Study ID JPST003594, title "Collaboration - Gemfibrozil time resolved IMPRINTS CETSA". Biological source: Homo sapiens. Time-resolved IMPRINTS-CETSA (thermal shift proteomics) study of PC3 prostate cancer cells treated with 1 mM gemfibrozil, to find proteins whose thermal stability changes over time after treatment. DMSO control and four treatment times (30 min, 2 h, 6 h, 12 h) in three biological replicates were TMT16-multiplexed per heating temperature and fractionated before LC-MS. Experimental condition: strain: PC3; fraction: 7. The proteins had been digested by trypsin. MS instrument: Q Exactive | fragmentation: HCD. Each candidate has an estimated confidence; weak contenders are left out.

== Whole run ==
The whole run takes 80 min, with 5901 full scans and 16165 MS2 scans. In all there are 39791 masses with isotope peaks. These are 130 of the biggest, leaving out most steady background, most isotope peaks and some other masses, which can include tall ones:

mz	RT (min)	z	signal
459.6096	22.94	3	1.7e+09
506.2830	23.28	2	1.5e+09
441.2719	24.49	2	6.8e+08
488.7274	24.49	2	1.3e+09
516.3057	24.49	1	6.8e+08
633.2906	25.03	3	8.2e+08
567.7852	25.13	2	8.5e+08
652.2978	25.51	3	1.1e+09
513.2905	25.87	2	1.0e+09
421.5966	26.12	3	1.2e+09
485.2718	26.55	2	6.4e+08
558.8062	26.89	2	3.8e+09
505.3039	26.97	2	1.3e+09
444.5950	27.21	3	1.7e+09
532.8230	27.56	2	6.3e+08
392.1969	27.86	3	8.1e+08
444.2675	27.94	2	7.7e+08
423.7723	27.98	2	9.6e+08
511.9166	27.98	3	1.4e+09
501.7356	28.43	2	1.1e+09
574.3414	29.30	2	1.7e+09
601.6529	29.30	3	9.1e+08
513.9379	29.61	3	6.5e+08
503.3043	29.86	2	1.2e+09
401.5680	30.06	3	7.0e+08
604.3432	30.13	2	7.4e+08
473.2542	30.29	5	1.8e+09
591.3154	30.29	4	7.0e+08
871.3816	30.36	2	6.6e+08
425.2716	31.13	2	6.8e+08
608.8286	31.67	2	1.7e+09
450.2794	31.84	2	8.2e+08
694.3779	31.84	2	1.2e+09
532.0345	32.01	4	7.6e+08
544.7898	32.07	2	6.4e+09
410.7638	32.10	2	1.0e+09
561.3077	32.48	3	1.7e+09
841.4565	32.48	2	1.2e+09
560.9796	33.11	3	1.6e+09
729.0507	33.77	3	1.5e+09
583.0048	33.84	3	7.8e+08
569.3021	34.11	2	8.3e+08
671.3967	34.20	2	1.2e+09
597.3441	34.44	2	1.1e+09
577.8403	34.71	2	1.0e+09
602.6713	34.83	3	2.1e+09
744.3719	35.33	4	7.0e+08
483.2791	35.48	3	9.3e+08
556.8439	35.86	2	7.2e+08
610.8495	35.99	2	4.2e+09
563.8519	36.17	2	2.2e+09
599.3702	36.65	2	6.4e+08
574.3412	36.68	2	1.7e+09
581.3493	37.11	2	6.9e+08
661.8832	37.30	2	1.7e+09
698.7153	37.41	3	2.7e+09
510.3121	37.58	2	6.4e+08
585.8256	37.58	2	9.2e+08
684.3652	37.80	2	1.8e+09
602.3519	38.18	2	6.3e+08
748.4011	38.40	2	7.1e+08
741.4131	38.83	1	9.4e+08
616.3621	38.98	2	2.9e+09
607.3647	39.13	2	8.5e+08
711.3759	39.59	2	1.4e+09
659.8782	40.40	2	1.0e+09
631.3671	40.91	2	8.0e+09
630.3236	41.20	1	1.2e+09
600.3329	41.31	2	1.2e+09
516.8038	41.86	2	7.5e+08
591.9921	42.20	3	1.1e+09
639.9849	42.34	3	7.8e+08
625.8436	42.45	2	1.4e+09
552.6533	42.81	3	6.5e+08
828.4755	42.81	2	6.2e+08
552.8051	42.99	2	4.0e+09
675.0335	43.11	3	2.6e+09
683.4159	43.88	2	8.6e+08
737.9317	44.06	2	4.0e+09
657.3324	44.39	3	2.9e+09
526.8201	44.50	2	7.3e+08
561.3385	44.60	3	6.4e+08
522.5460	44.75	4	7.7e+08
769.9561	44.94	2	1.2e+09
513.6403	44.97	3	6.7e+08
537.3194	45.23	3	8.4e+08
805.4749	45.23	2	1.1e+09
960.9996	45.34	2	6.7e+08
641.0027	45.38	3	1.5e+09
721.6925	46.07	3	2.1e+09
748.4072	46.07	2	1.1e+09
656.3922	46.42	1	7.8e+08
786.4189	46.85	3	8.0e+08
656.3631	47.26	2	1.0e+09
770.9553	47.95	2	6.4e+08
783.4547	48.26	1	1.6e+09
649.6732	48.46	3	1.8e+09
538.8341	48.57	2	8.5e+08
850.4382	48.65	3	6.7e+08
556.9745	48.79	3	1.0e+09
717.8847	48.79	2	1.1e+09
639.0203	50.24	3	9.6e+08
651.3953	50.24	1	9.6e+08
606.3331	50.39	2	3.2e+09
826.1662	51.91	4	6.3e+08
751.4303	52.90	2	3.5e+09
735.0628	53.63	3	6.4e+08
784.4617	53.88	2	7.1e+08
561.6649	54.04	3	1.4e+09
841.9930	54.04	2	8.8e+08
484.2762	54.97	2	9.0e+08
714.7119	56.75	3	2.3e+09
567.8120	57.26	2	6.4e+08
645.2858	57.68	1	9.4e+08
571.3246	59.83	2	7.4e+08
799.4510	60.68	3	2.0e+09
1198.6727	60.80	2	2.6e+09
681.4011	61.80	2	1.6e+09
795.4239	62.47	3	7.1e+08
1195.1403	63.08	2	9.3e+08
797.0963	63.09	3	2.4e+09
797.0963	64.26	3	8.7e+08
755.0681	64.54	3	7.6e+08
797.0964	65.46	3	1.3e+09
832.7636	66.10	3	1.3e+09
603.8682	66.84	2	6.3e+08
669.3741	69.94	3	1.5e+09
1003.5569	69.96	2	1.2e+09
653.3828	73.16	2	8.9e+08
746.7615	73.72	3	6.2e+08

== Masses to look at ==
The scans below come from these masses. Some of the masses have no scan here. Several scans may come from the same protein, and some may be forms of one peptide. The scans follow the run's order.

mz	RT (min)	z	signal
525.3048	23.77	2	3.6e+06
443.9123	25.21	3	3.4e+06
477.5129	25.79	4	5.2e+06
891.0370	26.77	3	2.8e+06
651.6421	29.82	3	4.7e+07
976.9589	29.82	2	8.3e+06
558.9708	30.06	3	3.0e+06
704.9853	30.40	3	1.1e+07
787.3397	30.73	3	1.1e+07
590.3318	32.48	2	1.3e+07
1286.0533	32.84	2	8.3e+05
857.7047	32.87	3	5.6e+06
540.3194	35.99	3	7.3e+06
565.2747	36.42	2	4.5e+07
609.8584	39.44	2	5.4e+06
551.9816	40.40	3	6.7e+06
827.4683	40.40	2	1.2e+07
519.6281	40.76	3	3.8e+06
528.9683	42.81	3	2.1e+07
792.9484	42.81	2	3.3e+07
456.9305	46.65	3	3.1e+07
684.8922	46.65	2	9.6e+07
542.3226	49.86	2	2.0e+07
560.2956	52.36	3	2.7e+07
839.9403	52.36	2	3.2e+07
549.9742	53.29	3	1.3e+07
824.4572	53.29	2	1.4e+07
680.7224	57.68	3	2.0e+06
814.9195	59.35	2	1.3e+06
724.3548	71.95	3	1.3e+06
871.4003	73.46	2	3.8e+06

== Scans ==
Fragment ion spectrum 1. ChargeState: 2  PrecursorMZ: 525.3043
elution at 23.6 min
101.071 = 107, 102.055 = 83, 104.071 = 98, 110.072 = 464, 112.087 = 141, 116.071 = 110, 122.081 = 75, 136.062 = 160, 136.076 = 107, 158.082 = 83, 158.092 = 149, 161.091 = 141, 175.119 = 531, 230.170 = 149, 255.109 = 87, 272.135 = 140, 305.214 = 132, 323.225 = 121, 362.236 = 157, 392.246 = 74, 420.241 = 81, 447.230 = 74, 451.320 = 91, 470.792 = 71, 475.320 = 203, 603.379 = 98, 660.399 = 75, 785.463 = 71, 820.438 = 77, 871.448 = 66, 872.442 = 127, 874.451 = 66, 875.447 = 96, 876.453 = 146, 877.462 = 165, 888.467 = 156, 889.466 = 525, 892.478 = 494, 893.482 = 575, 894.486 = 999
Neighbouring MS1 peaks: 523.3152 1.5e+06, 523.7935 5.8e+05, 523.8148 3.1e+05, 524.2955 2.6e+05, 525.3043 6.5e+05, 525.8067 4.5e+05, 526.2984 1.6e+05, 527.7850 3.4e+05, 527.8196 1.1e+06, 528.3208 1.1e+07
Possible sequences:
  [TMTpro]-GLQGTNR - confident
Protein: Guanosine-3',5'-bis(diphosphate) 3'-pyrophosphohydrolase MESH1 (HDDC3, Q8N4P3)
Peaks accounted for:
101.071,immonium Q
112.087,immonium R-NH3
158.092,y1-NH3
175.119,y1
272.135,y2-NH3
305.214,whole tag
362.236,b1
447.230,y4
475.320,b2
603.379,b3
660.399,b4

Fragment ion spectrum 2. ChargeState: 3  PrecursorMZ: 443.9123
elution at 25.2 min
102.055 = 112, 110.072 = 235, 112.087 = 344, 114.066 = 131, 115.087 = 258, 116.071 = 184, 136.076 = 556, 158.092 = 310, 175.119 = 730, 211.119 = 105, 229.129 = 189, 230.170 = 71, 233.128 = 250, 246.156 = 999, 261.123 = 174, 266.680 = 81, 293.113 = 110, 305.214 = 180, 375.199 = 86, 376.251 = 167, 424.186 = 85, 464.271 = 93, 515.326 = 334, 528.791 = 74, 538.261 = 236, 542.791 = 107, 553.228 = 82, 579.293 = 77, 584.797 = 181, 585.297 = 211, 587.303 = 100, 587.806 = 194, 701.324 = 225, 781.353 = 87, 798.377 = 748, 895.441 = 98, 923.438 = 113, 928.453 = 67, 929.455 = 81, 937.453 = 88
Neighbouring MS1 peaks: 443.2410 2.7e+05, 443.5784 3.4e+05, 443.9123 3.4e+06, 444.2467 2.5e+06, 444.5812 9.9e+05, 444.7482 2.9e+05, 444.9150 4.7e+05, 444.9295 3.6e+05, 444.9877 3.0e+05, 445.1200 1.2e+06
Possible sequences:
  [TMTpro]-ARPYYEAR - confident
Protein: SH3 domain-binding protein 5-like (SH3BP5L, Q7L8J4)
Peaks accounted for:
102.055,immonium E
112.087,immonium R-NH3
136.076,immonium Y
158.092,y1-NH3
175.119,y1
229.129,y2-NH3
246.156,y2
261.123,y4-NH3++
266.680,b2++
293.113,int. YE
305.214,whole tag
375.199,y3
376.251,b1
424.186,int. PYY
515.326,b2-NH3
538.261,y4
542.791,b6++
553.228,int. PYYE
701.324,y5
781.353,y6-NH3
798.377,y6
937.453,y7-NH3

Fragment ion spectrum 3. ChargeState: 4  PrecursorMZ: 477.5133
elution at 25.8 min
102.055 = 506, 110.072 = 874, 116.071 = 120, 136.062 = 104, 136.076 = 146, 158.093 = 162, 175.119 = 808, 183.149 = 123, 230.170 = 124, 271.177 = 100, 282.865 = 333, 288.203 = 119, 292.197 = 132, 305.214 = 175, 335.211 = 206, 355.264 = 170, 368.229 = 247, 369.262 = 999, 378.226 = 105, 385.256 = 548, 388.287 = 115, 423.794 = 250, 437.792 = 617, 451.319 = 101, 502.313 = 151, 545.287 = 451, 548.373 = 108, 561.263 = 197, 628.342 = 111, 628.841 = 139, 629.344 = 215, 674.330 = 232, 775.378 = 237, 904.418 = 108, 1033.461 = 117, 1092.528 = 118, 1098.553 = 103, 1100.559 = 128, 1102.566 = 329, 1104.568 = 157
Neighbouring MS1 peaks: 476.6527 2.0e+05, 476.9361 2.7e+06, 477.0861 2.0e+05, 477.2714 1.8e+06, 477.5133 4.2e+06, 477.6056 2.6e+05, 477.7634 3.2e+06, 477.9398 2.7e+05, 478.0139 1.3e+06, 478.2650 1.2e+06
Possible sequences:
  [TMTpro]-K[TMTpro]HEETEC[Carbamidomethyl]PLR - confident
Protein: TRAF-type zinc finger domain-containing protein 1 (TRAFD1, O14545)
Peaks accounted for:
102.055,immonium E
110.072,immonium H
158.093,y1-NH3
175.119,y1
271.177,y2-NH3
288.203,y2
292.197,b2+++
305.214,whole tag
335.211,b3+++
368.229,y3-NH3
369.262,b1++
378.226,b4+++
385.256,y3
437.792,b2++
502.313,b3++
545.287,y4
674.330,y5
775.378,y6
904.418,y7
1033.461,y8

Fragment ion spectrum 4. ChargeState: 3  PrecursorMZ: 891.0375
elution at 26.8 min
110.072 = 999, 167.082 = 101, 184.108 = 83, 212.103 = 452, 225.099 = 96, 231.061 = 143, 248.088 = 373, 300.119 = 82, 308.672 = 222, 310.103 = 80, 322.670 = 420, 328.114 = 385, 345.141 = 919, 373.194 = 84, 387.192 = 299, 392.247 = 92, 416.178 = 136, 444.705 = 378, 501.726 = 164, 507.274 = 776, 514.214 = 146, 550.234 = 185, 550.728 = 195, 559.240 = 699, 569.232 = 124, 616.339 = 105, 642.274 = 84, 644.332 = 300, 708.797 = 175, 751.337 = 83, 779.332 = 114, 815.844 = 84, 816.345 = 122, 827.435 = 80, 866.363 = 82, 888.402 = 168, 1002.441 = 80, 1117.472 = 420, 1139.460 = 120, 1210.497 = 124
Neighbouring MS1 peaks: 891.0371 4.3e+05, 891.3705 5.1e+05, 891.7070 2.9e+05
Possible sequences:
  [TMTpro]-SDHEDNDPSDVDQHSGSEAPND - confident
Protein: RNA polymerase-associated protein LEO1 (LEO1, Q8WVC0)
Peaks accounted for:
110.072,immonium H
184.108,int. PN-CO
212.103,int. PN
225.099,int. HS
231.061,y2-NH3
248.088,y2
300.119,int. DPS
322.670,b3++
328.114,y3-NH3
345.141,y3
387.192,b4++
392.247,b1
416.178,y4
444.705,b5++
501.726,b6++
507.274,b2
514.214,int. PSDVD
550.234,b7-H2O++
550.728,b7-NH3++
559.240,b7++
616.339,a3
642.274,b9-H2O++
644.332,b3
708.797,b10++
815.844,b12++
816.345,b12++ isotope
888.402,b5
1002.441,b6
1117.472,b7

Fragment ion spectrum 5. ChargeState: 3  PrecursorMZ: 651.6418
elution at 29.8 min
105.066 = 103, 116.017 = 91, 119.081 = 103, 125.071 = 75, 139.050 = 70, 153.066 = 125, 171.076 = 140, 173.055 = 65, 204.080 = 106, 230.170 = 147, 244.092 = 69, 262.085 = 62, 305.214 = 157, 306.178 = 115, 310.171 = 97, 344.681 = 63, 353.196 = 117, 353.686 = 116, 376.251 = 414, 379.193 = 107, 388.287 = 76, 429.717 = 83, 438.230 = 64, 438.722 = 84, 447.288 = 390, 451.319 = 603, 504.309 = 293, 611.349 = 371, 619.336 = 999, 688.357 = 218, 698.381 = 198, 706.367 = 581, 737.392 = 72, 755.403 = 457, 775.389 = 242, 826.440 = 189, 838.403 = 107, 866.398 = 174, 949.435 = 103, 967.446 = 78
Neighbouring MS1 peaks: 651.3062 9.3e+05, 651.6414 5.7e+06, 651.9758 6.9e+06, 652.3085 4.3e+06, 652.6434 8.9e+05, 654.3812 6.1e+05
Possible sequences:
  [TMTpro]-AAGDSC[Carbamidomethyl]TC[Carbamidomethyl]AGSC[Carbamidomethyl]K[TMTpro] - confident
Protein: Metallothionein-2 (MT2A, P02795)
Peaks accounted for:
173.055,int. GD
244.092,int. AGD
262.085,int. C[Carbamidomethyl]T
305.214,whole tag
306.178,y2++
376.251,b1
447.288,b2
451.319,y1
504.309,b3
611.349,y2
619.336,b4
688.357,b5-H2O
698.381,y3
706.367,b5
737.392,y4-H2O
755.403,y4
826.440,y5
838.403,a6
866.398,b6
949.435,b7-H2O
967.446,b7

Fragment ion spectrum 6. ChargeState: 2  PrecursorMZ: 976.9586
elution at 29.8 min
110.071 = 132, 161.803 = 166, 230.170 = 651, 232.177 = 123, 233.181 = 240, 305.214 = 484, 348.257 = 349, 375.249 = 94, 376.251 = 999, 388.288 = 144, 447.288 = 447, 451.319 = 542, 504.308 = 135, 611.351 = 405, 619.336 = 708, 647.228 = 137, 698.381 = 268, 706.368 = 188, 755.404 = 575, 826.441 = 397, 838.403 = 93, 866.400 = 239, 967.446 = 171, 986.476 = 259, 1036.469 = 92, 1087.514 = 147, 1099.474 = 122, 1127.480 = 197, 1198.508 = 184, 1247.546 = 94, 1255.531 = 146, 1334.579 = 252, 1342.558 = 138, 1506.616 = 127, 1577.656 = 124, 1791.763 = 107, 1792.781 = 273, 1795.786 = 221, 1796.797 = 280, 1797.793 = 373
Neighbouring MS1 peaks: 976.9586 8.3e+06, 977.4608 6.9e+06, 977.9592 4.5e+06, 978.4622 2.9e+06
The same neutral mass as scan 5, at another charge and at about the same time. The peaks in common include that scan's b5, b6, b7, y1, y2, y3, y4 and y5.
Possible sequences:
  [TMTpro]-AAGDSC[Carbamidomethyl]TC[Carbamidomethyl]AGSC[Carbamidomethyl]K[TMTpro] - confident
Protein: Metallothionein-2 (MT2A, P02795)
Peaks accounted for:
305.214,whole tag
348.257,a1
376.251,b1
447.288,b2
451.319,y1
504.308,b3
611.351,y2
619.336,b4
698.381,y3
706.368,b5
755.404,y4
826.441,y5
838.403,a6
866.400,b6
967.446,b7
986.476,y6
1087.514,y7
1099.474,a8
1127.480,b8
1198.508,b9
1247.546,y8
1255.531,b10
1334.579,y9
1342.558,b11
1506.616,y11
1577.656,y12

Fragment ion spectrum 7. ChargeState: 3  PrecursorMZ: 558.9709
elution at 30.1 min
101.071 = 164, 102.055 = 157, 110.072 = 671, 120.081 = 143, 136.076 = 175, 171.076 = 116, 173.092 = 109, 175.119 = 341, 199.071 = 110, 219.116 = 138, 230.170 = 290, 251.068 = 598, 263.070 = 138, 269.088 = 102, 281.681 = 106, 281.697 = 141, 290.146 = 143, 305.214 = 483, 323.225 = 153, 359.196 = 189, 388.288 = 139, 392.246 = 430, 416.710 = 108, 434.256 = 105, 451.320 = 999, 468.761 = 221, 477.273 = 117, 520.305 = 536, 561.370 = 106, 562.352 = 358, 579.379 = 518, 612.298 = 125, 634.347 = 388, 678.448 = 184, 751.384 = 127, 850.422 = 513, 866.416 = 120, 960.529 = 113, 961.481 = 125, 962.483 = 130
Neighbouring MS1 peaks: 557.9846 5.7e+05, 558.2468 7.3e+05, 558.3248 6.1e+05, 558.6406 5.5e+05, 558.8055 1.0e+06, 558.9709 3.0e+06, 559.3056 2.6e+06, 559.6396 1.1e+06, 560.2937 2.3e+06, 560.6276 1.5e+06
Possible sequences:
  [TMTpro]-SQNTDM[Oxidation]VQK[TMTpro] - confident
Protein: Clathrin interactor 1 (CLINT1, Q14677)
Peaks accounted for:
101.071,immonium Q
263.070,int. DM[Oxidation]
281.681,y2-NH3++
305.214,whole tag
392.246,b1
451.320,y1
520.305,b2
561.370,y2-H2O
562.352,y2-NH3
579.379,y2
634.347,b3
678.448,y3
850.422,b5

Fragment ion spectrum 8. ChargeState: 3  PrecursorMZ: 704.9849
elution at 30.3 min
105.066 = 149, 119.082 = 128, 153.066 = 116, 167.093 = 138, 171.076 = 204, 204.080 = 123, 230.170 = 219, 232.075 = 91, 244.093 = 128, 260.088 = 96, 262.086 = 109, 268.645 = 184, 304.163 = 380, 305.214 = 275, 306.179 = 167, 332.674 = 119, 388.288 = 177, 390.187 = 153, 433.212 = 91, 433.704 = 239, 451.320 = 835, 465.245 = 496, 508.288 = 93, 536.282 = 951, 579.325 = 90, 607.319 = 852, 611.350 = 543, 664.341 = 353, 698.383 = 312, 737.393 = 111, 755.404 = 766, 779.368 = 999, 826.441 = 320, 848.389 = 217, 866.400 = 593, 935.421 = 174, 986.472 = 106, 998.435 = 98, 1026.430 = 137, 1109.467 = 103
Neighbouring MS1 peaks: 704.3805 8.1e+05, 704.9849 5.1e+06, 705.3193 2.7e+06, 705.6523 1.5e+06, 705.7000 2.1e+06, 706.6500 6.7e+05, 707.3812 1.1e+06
Relative to scan 5, this peptide measures about 160.03 Da heavier. Recurring here: that scan's y1, y2, y2++, y3, y4 and y5. Moved by the same mass: that scan's b1 to 536.282 (b2 here), b2 to 607.319 (b3 here), b3 to 664.341 (b4 here), b4 to 779.368 (b5 here), b5 to 866.400 (b6 here).
Possible sequences:
  [TMTpro]-C[Carbamidomethyl]AAGDSC[Carbamidomethyl]TC[Carbamidomethyl]AGSC[Carbamidomethyl]K[TMTpro] - confident
Protein: Metallothionein-2 (MT2A, P02795)
Peaks accounted for:
204.080,int. C[Carbamidomethyl]A-CO
232.075,int. C[Carbamidomethyl]A
244.093,int. AGD
260.088,int. GDS
262.086,int. C[Carbamidomethyl]T
305.214,whole tag
306.179,y2++
451.320,y1
465.245,b1
508.288,a2
536.282,b2
579.325,a3
607.319,b3
611.350,y2
664.341,b4
698.383,y3
737.393,y4-H2O
755.404,y4
779.368,b5
826.441,y5
848.389,b6-H2O
866.400,b6
986.472,y6
998.435,a7
1026.430,b7
1109.467,b8-H2O

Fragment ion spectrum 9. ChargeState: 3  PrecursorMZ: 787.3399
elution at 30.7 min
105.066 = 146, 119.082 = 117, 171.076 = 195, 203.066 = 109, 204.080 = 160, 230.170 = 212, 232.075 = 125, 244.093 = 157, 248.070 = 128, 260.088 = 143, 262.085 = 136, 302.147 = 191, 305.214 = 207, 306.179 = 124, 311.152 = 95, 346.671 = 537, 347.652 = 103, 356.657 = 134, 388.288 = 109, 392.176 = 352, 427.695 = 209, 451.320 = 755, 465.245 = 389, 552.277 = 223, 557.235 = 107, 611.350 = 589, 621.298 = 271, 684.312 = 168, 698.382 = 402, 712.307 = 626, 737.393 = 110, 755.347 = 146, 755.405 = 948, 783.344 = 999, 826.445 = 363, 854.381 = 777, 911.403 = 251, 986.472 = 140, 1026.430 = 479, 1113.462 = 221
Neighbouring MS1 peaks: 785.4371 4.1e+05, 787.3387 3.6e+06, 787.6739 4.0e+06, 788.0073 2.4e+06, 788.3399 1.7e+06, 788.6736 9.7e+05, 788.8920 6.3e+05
Relative to scan 8, the neutral mass is about 247.06 Da heavier. Recurring here: scan 8's b1, y1, y2, y2++, y3, y4, y5 and y6. Shifted by that mass: scan 8's b2 to 783.344 (b4 here), b3 to 854.381 (b5 here), b4 to 911.403 (b6 here), b5 to 1026.430 (b7 here), b6 to 1113.462 (b8 here).
Possible sequences:
  [TMTpro]-C[Carbamidomethyl]SC[Carbamidomethyl]AAGDSC[Carbamidomethyl]TC[Carbamidomethyl]AGSC[Carbamidomethyl]K[TMTpro] - confident
Protein: Metallothionein-2 (MT2A, P02795)
Peaks accounted for:
203.066,int. DS
204.080,int. C[Carbamidomethyl]A-CO
232.075,int. C[Carbamidomethyl]A
244.093,int. AGD
248.070,int. SC[Carbamidomethyl]
260.088,int. GDS
262.085,int. C[Carbamidomethyl]T
305.214,whole tag
306.179,y2++
451.320,y1
465.245,b1
552.277,b2
611.350,y2
684.312,a3
698.382,y3
712.307,b3
737.393,y4-H2O
755.347,a4
755.405,y4
783.344,b4
826.445,y5
854.381,b5
911.403,b6
986.472,y6
1026.430,b7
1113.462,b8

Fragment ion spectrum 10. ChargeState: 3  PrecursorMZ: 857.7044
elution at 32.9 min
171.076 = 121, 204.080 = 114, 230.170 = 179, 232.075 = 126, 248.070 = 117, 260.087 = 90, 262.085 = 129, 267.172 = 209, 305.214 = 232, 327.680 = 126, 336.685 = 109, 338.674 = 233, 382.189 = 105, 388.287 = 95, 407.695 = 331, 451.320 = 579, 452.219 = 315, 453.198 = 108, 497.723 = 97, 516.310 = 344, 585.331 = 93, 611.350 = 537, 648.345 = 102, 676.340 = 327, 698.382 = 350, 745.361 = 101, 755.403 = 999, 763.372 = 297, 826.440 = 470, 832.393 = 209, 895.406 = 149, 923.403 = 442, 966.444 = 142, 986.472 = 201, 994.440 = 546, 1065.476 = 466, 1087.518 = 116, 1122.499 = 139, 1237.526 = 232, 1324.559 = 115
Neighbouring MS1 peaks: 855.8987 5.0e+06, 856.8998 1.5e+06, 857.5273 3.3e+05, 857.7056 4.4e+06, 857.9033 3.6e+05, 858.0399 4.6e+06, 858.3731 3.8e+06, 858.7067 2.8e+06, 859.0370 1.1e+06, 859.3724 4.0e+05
Against scan 9, this peptide measures about 211.09 Da heavier. The peaks in common include scan 9's y1, y2, y3, y4, y5 and y6. Shifted by that mass: that scan's b1 to 676.340 (b3 here), b2 to 763.372 (b4 here), b3 to 923.403 (b5 here), b4 to 994.440 (b6 here), b5 to 1065.476 (b7 here).
Possible sequences:
  [TMTpro]-PNC[Carbamidomethyl]SC[Carbamidomethyl]AAGDSC[Carbamidomethyl]TC[Carbamidomethyl]AGSC[Carbamidomethyl]K[TMTpro] - confident
Protein: Metallothionein-2 (MT2A, P02795)
Peaks accounted for:
204.080,int. C[Carbamidomethyl]A-CO
232.075,int. C[Carbamidomethyl]A
248.070,int. C[Carbamidomethyl]S
260.087,int. GDS
262.085,int. C[Carbamidomethyl]T
305.214,whole tag
451.320,y1
516.310,b2
611.350,y2
648.345,a3
676.340,b3
698.382,y3
745.361,b4-H2O
755.403,y4
763.372,b4
826.440,y5
895.406,a5
923.403,b5
966.444,a6
986.472,y6
994.440,b6
1065.476,b7
1087.518,y7
1122.499,b8
1237.526,b9
1324.559,b10

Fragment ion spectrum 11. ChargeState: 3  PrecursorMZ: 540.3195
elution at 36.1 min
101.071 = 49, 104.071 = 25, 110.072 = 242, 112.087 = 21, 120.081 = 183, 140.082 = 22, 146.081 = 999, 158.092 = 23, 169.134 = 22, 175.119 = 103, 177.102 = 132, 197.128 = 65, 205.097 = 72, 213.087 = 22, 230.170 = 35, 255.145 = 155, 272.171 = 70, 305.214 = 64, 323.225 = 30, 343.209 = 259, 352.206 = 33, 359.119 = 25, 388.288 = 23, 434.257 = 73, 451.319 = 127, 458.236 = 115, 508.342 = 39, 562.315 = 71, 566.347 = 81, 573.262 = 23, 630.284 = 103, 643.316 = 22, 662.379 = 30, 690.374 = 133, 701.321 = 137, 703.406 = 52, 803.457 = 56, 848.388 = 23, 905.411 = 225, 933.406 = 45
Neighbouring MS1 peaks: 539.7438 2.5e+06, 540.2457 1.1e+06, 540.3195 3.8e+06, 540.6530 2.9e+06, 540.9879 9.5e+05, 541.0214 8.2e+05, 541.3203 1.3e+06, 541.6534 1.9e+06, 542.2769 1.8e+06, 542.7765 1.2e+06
Possible sequences:
  [TMTpro]-EQQLLHDK[TMTpro] - confident
Protein: Arginine/serine-rich protein PNISR (PNISR, Q8TF01)
Peaks accounted for:
101.071,immonium Q
110.072,immonium H
305.214,whole tag
352.206,y3++
434.257,b1
451.319,y1
562.315,b2
566.347,y2
662.379,a3
690.374,b3
703.406,y3
803.457,b4

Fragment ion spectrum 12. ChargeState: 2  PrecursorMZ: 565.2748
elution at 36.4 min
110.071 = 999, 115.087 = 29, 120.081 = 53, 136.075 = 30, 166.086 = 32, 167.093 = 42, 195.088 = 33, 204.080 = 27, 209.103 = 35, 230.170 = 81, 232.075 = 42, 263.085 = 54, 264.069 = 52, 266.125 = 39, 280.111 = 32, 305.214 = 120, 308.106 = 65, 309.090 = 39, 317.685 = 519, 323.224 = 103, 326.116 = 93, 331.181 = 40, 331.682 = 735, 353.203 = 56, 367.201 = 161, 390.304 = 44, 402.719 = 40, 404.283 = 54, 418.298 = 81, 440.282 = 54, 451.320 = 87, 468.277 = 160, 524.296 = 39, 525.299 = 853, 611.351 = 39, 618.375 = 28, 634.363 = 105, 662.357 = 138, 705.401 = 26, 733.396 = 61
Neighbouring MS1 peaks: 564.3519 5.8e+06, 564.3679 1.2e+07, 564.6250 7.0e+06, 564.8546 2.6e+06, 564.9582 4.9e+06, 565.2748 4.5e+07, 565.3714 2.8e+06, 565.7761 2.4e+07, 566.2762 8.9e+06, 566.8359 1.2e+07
Possible sequences:
  [TMTpro]-YGHAAC[Carbamidomethyl]F - confident
Protein: Thimet oligopeptidase (THOP1, P52888)
Peaks accounted for:
110.071,immonium H
120.081,immonium F
136.075,immonium Y
166.086,y1
167.093,int. GH-CO
195.088,int. GH
204.080,int. AC[Carbamidomethyl]-CO
209.103,int. HA
232.075,int. AC[Carbamidomethyl]
266.125,int. GHA
305.214,whole tag
308.106,y2-H2O
326.116,y2
367.201,b4++
402.719,b5++
440.282,a1
468.277,b1
525.299,b2
634.363,a3
662.357,b3
705.401,a4
733.396,b4

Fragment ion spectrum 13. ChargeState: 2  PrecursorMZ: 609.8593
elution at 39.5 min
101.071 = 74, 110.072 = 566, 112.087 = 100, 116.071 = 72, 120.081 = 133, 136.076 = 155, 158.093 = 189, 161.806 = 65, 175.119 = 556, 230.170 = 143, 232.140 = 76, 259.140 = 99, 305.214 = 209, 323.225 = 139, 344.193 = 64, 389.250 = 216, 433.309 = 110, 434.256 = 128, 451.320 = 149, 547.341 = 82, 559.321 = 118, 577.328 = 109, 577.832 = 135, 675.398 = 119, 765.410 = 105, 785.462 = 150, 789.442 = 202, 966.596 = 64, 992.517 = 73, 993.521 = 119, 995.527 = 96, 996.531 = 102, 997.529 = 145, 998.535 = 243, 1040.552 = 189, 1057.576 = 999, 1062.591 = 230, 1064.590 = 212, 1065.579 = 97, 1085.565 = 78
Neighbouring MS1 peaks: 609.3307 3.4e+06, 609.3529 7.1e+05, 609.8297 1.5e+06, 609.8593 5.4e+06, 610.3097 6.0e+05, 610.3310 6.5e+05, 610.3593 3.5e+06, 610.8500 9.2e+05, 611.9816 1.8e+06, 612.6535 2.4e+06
Possible sequences:
  [TMTpro]-ELQNVVGR - confident
Protein: FYVE and coiled-coil domain-containing protein 1 (FYCO1, Q9BQS8)
Peaks accounted for:
101.071,immonium Q
112.087,immonium R-NH3
158.093,y1-NH3
175.119,y1
232.140,y2
305.214,whole tag
434.256,b1
547.341,b2
675.398,b3
785.462,y7
789.442,b4

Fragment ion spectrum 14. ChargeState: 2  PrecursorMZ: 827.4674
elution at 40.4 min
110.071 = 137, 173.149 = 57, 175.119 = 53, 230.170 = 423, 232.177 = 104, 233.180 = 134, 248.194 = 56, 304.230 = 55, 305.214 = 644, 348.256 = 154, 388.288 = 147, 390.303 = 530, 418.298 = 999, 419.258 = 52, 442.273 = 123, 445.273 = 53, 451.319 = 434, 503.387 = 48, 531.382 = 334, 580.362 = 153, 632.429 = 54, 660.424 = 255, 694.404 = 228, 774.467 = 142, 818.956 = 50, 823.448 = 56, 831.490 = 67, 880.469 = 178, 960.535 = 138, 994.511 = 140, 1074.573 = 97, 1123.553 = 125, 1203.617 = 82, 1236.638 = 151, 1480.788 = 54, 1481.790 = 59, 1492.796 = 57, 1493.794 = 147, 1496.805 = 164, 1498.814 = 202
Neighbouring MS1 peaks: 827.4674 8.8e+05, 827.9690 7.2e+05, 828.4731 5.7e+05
Possible sequences:
  [TMTpro]-IIENGENEK[TMTpro] - confident
Protein: Oligoribonuclease, mitochondrial (REXO2, Q9Y3B8)
Peaks accounted for:
305.214,whole tag
390.303,a1
418.298,b1
451.319,y1
503.387,a2
531.382,b2
580.362,y2
632.429,a3
660.424,b3
694.404,y3
774.467,b4
818.956,prec-NH3++
823.448,y4
831.490,b5
880.469,y5
960.535,b6
994.511,y6
1074.573,b7
1123.553,y7
1203.617,b8
1236.638,y8

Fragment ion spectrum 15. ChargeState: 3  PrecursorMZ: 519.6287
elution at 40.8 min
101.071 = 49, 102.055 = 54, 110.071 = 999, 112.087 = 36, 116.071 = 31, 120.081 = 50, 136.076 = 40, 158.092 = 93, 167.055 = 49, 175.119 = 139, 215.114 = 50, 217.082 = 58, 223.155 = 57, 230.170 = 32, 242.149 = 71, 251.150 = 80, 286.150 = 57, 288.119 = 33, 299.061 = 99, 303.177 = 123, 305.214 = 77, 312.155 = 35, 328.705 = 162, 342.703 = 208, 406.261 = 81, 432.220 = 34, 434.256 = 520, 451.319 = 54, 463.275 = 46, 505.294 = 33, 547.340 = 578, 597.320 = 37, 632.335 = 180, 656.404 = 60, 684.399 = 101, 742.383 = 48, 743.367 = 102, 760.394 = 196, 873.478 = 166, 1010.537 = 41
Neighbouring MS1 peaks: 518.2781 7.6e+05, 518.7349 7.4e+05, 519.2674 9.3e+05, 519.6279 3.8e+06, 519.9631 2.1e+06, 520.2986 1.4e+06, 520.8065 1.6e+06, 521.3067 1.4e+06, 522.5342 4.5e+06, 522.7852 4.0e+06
Possible sequences:
  [TMTpro]-ELHLQISEAGR - confident
Protein: C2 domain-containing protein 2 (C2CD2, Q9Y426)
Peaks accounted for:
101.071,immonium Q
102.055,immonium E
110.071,immonium H
112.087,immonium R-NH3
158.092,y1-NH3
175.119,y1
215.114,y2-NH3
217.082,int. SE
223.155,int. LH-CO
242.149,int. LQ
251.150,int. LH
286.150,y3-NH3
288.119,int. SEA
303.177,y3
305.214,whole tag
342.703,b3++
406.261,a1
432.220,y4
434.256,b1
463.275,b5++
547.340,b2
632.335,y6
656.404,a3
684.399,b3
742.383,y7-H2O
743.367,y7-NH3
760.394,y7
873.478,y8
1010.537,y9

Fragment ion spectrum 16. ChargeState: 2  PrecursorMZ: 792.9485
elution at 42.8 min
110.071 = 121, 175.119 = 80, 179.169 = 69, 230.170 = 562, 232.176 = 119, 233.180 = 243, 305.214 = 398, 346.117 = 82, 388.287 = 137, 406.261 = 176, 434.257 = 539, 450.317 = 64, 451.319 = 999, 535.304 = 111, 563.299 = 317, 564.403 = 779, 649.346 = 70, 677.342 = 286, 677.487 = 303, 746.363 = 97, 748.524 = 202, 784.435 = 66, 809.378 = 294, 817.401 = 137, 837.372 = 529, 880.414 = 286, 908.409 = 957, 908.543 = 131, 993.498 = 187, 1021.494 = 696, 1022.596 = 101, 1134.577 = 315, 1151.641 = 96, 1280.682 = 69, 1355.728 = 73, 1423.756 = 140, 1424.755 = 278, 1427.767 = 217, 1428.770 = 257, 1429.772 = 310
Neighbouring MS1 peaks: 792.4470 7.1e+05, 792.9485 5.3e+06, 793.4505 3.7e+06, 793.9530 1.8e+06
Possible sequences:
  [TMTpro]-EENC[Carbamidomethyl]AILK[TMTpro] - confident
Protein: Thimet oligopeptidase (THOP1, P52888)
Peaks accounted for:
305.214,whole tag
346.117,int. NC[Carbamidomethyl]A
406.261,a1
434.257,b1
451.319,y1
535.304,a2
563.299,b2
564.403,y2
649.346,a3
677.342,b3
677.487,y3
748.524,y4
784.435,prec-NH3++
809.378,a4
837.372,b4
880.414,a5
908.409,b5
993.498,a6
1021.494,b6
1022.596,y6
1134.577,b7
1151.641,y7

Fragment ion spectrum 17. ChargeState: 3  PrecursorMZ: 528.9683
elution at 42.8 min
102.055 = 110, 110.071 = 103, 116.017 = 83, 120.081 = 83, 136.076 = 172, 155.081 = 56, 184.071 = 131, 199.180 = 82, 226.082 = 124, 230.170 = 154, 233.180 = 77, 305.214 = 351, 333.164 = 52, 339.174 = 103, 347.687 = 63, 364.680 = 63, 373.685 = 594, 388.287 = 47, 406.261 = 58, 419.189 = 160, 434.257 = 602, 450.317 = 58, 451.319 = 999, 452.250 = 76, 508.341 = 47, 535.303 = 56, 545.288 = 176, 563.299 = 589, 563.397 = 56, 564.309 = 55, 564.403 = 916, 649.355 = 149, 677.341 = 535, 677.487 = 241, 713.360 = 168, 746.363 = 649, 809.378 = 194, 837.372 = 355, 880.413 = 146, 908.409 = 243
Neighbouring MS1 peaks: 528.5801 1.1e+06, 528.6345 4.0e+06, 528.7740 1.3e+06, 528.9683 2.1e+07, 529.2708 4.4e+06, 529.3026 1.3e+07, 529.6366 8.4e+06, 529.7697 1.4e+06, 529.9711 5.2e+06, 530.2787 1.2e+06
The same neutral mass as scan 16, at another charge and at about the same time. Recurring here: that scan's b1, b2, b3, b4, b5, y1, y2 and y3.
Possible sequences:
  [TMTpro]-EENC[Carbamidomethyl]AILK[TMTpro] - confident
Protein: Thimet oligopeptidase (THOP1, P52888)
Peaks accounted for:
102.055,immonium E
305.214,whole tag
406.261,a1
434.257,b1
451.319,y1
535.303,a2
545.288,b2-H2O
563.299,b2
564.403,y2
677.341,b3
677.487,y3
809.378,a4
837.372,b4
880.413,a5
908.409,b5

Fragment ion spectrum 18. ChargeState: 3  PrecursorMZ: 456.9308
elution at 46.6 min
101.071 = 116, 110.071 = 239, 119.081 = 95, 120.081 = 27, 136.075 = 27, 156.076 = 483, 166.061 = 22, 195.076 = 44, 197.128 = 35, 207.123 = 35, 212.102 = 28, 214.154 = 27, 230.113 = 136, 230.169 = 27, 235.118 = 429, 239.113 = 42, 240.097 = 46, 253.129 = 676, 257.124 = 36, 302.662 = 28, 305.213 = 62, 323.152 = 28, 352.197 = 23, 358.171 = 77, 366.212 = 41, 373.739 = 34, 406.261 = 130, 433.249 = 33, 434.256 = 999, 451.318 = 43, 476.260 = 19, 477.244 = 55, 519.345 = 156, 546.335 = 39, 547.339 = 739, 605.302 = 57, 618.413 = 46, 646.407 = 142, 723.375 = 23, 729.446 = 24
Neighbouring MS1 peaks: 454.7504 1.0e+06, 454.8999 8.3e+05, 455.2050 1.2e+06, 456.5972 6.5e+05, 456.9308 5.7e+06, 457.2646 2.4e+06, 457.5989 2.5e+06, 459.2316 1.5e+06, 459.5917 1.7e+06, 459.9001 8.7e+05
Possible sequences:
  [TMTpro]-ELVTQQLPH - confident
Protein: Protein S100-A13 (S100A13, Q99584)
Peaks accounted for:
101.071,immonium Q
110.071,immonium H
156.076,y1
212.102,int. TQ-H2O
230.113,int. TQ
235.118,y2-H2O
253.129,y2
257.124,int. QQ
305.213,whole tag
358.171,int. TQQ
366.212,y3
406.261,a1
434.256,b1
476.260,y4-H2O
477.244,y4-NH3
519.345,a2
547.339,b2
605.302,y5-NH3
618.413,a3
646.407,b3
723.375,y6
729.446,b4-H2O

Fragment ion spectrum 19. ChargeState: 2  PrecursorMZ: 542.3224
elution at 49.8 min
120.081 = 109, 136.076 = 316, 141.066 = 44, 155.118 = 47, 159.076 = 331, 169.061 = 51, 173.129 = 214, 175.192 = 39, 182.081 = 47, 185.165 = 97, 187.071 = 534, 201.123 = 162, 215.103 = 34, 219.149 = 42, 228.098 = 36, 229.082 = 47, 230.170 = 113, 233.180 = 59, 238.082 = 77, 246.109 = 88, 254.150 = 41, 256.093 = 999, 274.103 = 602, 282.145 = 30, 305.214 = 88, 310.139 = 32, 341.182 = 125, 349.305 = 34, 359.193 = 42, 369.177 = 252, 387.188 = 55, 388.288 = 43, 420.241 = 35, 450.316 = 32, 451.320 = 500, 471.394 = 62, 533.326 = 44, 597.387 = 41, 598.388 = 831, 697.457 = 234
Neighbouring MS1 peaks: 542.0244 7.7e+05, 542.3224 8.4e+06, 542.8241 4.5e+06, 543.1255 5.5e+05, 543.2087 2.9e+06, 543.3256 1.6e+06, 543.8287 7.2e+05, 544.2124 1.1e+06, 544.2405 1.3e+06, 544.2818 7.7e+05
Possible sequences:
  DASLVFK[TMTpro] - confident
Protein: ATP-binding cassette sub-family E member 1 (ABCE1, P61221)
Peaks accounted for:
120.081,immonium F
159.076,a2
169.061,b2-H2O
173.129,int. SL-CO
187.071,b2
201.123,int. SL
246.109,a3
256.093,b3-H2O
274.103,b3
305.214,whole tag
359.193,a4
369.177,b4-H2O
387.188,b4
451.320,y1
598.388,y2
697.457,y3

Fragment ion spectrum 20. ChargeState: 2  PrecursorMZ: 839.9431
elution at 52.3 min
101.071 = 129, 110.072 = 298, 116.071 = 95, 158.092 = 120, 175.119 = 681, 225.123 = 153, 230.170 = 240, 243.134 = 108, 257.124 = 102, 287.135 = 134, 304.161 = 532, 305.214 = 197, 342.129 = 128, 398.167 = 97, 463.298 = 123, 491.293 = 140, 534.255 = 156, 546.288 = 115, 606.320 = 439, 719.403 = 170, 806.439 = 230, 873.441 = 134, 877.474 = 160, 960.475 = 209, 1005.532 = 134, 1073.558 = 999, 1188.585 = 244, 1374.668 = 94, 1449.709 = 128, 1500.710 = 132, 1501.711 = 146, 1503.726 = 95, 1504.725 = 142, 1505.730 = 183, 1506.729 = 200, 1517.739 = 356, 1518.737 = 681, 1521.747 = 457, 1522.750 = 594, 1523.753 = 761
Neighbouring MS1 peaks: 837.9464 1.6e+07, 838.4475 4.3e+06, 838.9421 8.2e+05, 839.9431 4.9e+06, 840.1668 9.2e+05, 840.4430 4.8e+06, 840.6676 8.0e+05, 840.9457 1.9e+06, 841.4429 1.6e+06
Possible sequences:
  [TMTpro]-WDLSAQQIEER - confident
Protein: Thimet oligopeptidase (THOP1, P52888)
Peaks accounted for:
101.071,immonium Q
158.092,y1-NH3
175.119,y1
225.123,int. IE-H2O
243.134,int. IE
257.124,int. QQ
287.135,y2-NH3
304.161,y2
305.214,whole tag
463.298,a1
491.293,b1
546.288,y4
606.320,b2
719.403,b3
806.439,b4
873.441,y7
877.474,b5
960.475,y8
1005.532,b6
1073.558,y9
1188.585,y10

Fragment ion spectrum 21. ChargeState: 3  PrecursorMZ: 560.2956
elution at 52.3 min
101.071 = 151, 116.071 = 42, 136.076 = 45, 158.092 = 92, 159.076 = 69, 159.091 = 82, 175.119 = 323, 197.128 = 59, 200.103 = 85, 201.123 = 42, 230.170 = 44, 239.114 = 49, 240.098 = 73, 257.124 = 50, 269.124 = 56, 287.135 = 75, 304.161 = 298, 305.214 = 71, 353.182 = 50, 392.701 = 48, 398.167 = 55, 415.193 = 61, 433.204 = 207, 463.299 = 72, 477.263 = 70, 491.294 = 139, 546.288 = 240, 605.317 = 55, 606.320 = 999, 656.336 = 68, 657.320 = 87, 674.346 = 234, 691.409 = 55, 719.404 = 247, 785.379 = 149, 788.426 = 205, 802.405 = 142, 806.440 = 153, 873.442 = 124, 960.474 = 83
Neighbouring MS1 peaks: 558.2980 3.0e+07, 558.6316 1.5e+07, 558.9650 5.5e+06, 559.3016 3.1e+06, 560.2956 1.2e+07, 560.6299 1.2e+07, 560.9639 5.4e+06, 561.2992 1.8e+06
The same neutral mass as scan 20, at another charge and at about the same time. Shared peaks include scan 20's b2, b3, b4, y1, y2, y4, y7 and y8.
Possible sequences:
  [TMTpro]-WDLSAQQIEER - confident
Protein: Thimet oligopeptidase (THOP1, P52888)
Peaks accounted for:
101.071,immonium Q
158.092,y1-NH3
159.076,int. SA
159.091,immonium W
175.119,y1
200.103,int. AQ
201.123,int. LS
257.124,int. QQ
287.135,y2-NH3
304.161,y2
305.214,whole tag
392.701,y6-H2O++
415.193,y3-H2O
433.204,y3
463.299,a1
491.294,b1
546.288,y4
606.320,b2
656.336,y5-H2O
657.320,y5-NH3
674.346,y5
691.409,a3
719.404,b3
785.379,y6-NH3
788.426,b4-H2O
802.405,y6
806.440,b4
873.442,y7
960.474,y8

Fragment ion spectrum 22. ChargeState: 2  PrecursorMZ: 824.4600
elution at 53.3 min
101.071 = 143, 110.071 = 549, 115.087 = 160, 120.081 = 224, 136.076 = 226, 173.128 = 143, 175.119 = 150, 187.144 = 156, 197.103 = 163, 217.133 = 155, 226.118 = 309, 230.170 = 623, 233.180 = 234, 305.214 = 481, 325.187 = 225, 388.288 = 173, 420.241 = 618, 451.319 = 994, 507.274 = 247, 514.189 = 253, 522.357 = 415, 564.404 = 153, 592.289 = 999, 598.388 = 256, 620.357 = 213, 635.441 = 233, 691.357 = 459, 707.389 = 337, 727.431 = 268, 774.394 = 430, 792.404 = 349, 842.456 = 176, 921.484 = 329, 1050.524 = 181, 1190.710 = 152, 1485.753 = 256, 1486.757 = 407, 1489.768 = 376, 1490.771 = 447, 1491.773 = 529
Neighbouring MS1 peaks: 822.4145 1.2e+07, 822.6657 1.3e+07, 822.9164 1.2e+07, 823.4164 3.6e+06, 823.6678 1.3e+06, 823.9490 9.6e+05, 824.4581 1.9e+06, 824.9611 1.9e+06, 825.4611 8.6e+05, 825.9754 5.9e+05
Possible sequences:
  [TMTpro]-DSLSVN[Deamidated]EFK[TMTpro] - confident
Protein: Protein S100-A13 (S100A13, Q99584)
Peaks accounted for:
120.081,immonium F
305.214,whole tag
420.241,b1
451.319,y1
507.274,b2
598.388,y2
620.357,b3
707.389,b4
727.431,y3
842.456,y4
921.484,b6
1050.524,b7

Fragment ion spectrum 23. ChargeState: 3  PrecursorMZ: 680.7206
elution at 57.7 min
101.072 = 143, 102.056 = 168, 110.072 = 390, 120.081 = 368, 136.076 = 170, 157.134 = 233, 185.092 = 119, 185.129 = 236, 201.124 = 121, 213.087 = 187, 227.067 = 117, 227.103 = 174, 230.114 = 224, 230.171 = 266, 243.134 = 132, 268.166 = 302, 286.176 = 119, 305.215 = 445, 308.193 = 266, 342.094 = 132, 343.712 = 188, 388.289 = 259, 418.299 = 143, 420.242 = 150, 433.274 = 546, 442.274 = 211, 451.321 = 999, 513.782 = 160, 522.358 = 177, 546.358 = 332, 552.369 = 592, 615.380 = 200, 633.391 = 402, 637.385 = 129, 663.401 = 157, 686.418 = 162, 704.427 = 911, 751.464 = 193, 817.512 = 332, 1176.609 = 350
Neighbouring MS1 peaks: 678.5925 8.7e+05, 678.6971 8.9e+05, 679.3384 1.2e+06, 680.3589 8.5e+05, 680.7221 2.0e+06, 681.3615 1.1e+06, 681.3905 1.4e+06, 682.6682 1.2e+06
Possible sequences:
  [TMTpro]-QISALEDDLAQTK[TMTpro] - confident
Protein: Nuclear distribution protein nudE homolog 1 (NDE1, Q9NXR1)
Peaks accounted for:
101.072,immonium Q
102.056,immonium E
157.134,int. AL-CO
185.129,int. AL
201.124,int. IS
230.114,int. QT
243.134,int. LE
305.215,whole tag
433.274,b1
451.321,y1
546.358,b2
552.369,y2
615.380,b3-H2O
633.391,b3
663.401,y3-NH3
686.418,b4-H2O
704.427,b4
751.464,y4
817.512,b5
1176.609,b8

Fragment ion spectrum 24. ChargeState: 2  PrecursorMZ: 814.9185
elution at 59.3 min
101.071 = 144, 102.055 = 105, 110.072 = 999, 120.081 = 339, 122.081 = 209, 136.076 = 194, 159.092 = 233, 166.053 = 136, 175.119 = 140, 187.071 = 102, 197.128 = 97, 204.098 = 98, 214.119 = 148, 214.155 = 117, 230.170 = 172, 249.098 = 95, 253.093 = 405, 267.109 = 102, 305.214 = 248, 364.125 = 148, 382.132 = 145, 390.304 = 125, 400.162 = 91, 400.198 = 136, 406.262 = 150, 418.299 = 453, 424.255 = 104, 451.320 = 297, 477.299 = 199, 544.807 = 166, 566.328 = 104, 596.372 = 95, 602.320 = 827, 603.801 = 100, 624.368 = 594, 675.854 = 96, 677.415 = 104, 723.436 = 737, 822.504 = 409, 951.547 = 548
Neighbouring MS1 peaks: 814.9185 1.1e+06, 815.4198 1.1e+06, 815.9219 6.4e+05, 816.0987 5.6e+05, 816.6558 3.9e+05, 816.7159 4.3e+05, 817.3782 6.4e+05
Possible sequences:
  [TMTpro]-TAFVVEHDFIM[Oxidation] - confident
Protein: ATP-binding cassette sub-family E member 1 (ABCE1, P61221)
Peaks accounted for:
102.055,immonium E
110.072,immonium H
120.081,immonium F
166.053,y1
249.098,int. EH-H2O
253.093,int. HD
267.109,int. EH
305.214,whole tag
400.162,int. HDF
406.262,b1
477.299,b2
544.807,b7++
596.372,a3
602.320,b8++
624.368,b3
675.854,b9++
723.436,b4
822.504,b5
951.547,b6

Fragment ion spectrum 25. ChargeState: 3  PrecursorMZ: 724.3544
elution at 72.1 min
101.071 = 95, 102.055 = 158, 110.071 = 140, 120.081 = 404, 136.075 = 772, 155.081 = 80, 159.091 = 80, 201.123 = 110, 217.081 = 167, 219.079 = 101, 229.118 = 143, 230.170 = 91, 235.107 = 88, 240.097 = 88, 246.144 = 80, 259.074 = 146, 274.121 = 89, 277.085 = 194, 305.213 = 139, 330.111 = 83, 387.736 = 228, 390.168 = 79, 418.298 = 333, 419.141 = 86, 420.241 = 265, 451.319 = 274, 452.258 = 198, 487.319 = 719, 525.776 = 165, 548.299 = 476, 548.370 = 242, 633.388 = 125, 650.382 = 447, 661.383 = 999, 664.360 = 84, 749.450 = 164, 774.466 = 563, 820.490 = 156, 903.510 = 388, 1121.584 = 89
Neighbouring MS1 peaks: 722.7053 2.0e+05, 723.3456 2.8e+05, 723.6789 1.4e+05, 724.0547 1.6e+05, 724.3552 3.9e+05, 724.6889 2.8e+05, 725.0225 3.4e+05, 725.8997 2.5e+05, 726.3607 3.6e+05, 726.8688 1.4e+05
Possible sequences:
  [TMTpro]-DQIIEM[Oxidation]AC[Carbamidomethyl]LITDSDLN - probable
Protein: Oligoribonuclease, mitochondrial (REXO2, Q9Y3B8)
Peaks accounted for:
101.071,immonium Q
102.055,immonium E
229.118,y2-NH3
246.144,y2
305.213,whole tag
390.168,int. IEM[Oxidation]
419.141,int. TDSD
420.241,b1
548.299,b2
633.388,a3
661.383,b3
774.466,b4
903.510,b5
1121.584,b7

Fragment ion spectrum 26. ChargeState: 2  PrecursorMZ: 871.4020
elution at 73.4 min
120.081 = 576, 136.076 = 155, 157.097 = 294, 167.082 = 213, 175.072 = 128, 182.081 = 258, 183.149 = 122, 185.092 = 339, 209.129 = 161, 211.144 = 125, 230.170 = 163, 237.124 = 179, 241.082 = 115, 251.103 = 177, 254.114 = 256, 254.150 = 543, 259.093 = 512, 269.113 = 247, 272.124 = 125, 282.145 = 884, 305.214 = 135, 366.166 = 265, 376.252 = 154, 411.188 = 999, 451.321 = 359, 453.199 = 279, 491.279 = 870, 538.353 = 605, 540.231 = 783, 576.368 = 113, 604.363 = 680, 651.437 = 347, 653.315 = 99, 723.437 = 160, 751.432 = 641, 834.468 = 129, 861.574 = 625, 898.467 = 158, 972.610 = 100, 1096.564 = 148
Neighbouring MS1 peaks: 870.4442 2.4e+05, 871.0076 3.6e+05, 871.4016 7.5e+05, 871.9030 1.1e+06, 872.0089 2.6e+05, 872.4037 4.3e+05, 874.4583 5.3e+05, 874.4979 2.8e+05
Possible sequences:
  [TMTpro]-ADIFM[Oxidation]FDEPSSY - confident
Protein: ATP-binding cassette sub-family E member 1 (ABCE1, P61221)
Peaks accounted for:
120.081,immonium F
136.076,immonium Y
182.081,y1
251.103,y2-H2O
254.114,int. PSS-H2O
269.113,y2
272.124,int. PSS
305.214,whole tag
376.252,b1
453.199,y4
491.279,b2
576.368,a3
604.363,b3
723.437,a4
751.432,b4
834.468,b5-CH4SO
898.467,b5
1096.564,b7-CH4SO

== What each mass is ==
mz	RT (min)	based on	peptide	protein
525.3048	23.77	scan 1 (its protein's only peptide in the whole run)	[TMTpro]-GLQGTNR	HDDC3 (rests on one peptide)
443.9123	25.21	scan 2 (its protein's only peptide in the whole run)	[TMTpro]-ARPYYEAR	SH3BP5L (rests on one peptide)
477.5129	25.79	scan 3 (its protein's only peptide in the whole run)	[TMTpro]-K[TMTpro]HEETEC[Carbamidomethyl]PLR	TRAFD1 (rests on one peptide)
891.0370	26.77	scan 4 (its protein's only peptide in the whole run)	[TMTpro]-SDHEDNDPSDVDQHSGSEAPND	LEO1 (rests on one peptide)
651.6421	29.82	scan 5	[TMTpro]-AAGDSC[Carbamidomethyl]TC[Carbamidomethyl]AGSC[Carbamidomethyl]K[TMTpro]	MT2A
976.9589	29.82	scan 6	[TMTpro]-AAGDSC[Carbamidomethyl]TC[Carbamidomethyl]AGSC[Carbamidomethyl]K[TMTpro]	MT2A
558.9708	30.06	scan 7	[TMTpro]-SQNTDM[Oxidation]VQK[TMTpro]	CLINT1
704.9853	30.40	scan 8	[TMTpro]-C[Carbamidomethyl]AAGDSC[Carbamidomethyl]TC[Carbamidomethyl]AGSC[Carbamidomethyl]K[TMTpro]	MT2A
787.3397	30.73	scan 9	[TMTpro]-C[Carbamidomethyl]SC[Carbamidomethyl]AAGDSC[Carbamidomethyl]TC[Carbamidomethyl]AGSC[Carbamidomethyl]K[TMTpro]	MT2A
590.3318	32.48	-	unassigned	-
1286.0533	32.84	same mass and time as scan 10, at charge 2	[TMTpro]-PNC[Carbamidomethyl]SC[Carbamidomethyl]AAGDSC[Carbamidomethyl]TC[Carbamidomethyl]AGSC[Carbamidomethyl]K[TMTpro]	MT2A
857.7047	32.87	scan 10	[TMTpro]-PNC[Carbamidomethyl]SC[Carbamidomethyl]AAGDSC[Carbamidomethyl]TC[Carbamidomethyl]AGSC[Carbamidomethyl]K[TMTpro]	MT2A
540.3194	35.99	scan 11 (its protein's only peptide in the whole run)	[TMTpro]-EQQLLHDK[TMTpro]	PNISR (rests on one peptide)
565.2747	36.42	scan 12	[TMTpro]-YGHAAC[Carbamidomethyl]F	THOP1
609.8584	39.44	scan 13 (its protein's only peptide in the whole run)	[TMTpro]-ELQNVVGR	FYCO1 (rests on one peptide)
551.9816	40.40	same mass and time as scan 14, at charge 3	[TMTpro]-IIENGENEK[TMTpro]	REXO2
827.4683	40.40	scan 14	[TMTpro]-IIENGENEK[TMTpro]	REXO2
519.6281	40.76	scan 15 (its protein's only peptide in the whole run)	[TMTpro]-ELHLQISEAGR	C2CD2 (rests on one peptide)
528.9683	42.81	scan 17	[TMTpro]-EENC[Carbamidomethyl]AILK[TMTpro]	THOP1
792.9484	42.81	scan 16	[TMTpro]-EENC[Carbamidomethyl]AILK[TMTpro]	THOP1
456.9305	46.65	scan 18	[TMTpro]-ELVTQQLPH	S100A13
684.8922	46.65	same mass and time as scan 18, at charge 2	[TMTpro]-ELVTQQLPH	S100A13
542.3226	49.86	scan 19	DASLVFK[TMTpro]	ABCE1
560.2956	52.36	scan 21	[TMTpro]-WDLSAQQIEER	THOP1
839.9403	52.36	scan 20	[TMTpro]-WDLSAQQIEER	THOP1
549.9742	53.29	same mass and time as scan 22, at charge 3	[TMTpro]-DSLSVN[Deamidated]EFK[TMTpro]	S100A13
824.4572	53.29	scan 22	[TMTpro]-DSLSVN[Deamidated]EFK[TMTpro]	S100A13
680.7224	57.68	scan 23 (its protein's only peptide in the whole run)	[TMTpro]-QISALEDDLAQTK[TMTpro]	NDE1 (rests on one peptide)
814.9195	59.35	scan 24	[TMTpro]-TAFVVEHDFIM[Oxidation]	ABCE1
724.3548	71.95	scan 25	[TMTpro]-DQIIEM[Oxidation]AC[Carbamidomethyl]LITDSDLN	REXO2
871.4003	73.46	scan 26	[TMTpro]-ADIFM[Oxidation]FDEPSSY	ABCE1

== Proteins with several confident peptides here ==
- Scans 5, 6, 8, 9 and 10: 4 peptides of Metallothionein-2 (MT2A, P02795). These scans cover residues 3-20 of its 61 residues.
- Scans 12, 16, 17, 20 and 21: 3 peptides of Thimet oligopeptidase (THOP1, P52888). These scans cover residues 26-36, 250-257 and 422-428 of its 689 residues.
- Scans 14 and 25: 2 peptides of Oligoribonuclease, mitochondrial (REXO2, Q9Y3B8). These scans cover residues 58-73 and 226-234 of its 237 residues.
- Scans 18 and 22: 2 peptides of Protein S100-A13 (S100A13, Q99584). These scans cover residues 31-48 of its 98 residues.
- Scans 19, 24 and 26: 3 peptides of ATP-binding cassette sub-family E member 1 (ABCE1, P61221). These scans cover residues 235-246, 326-332 and 514-524 of its 599 residues.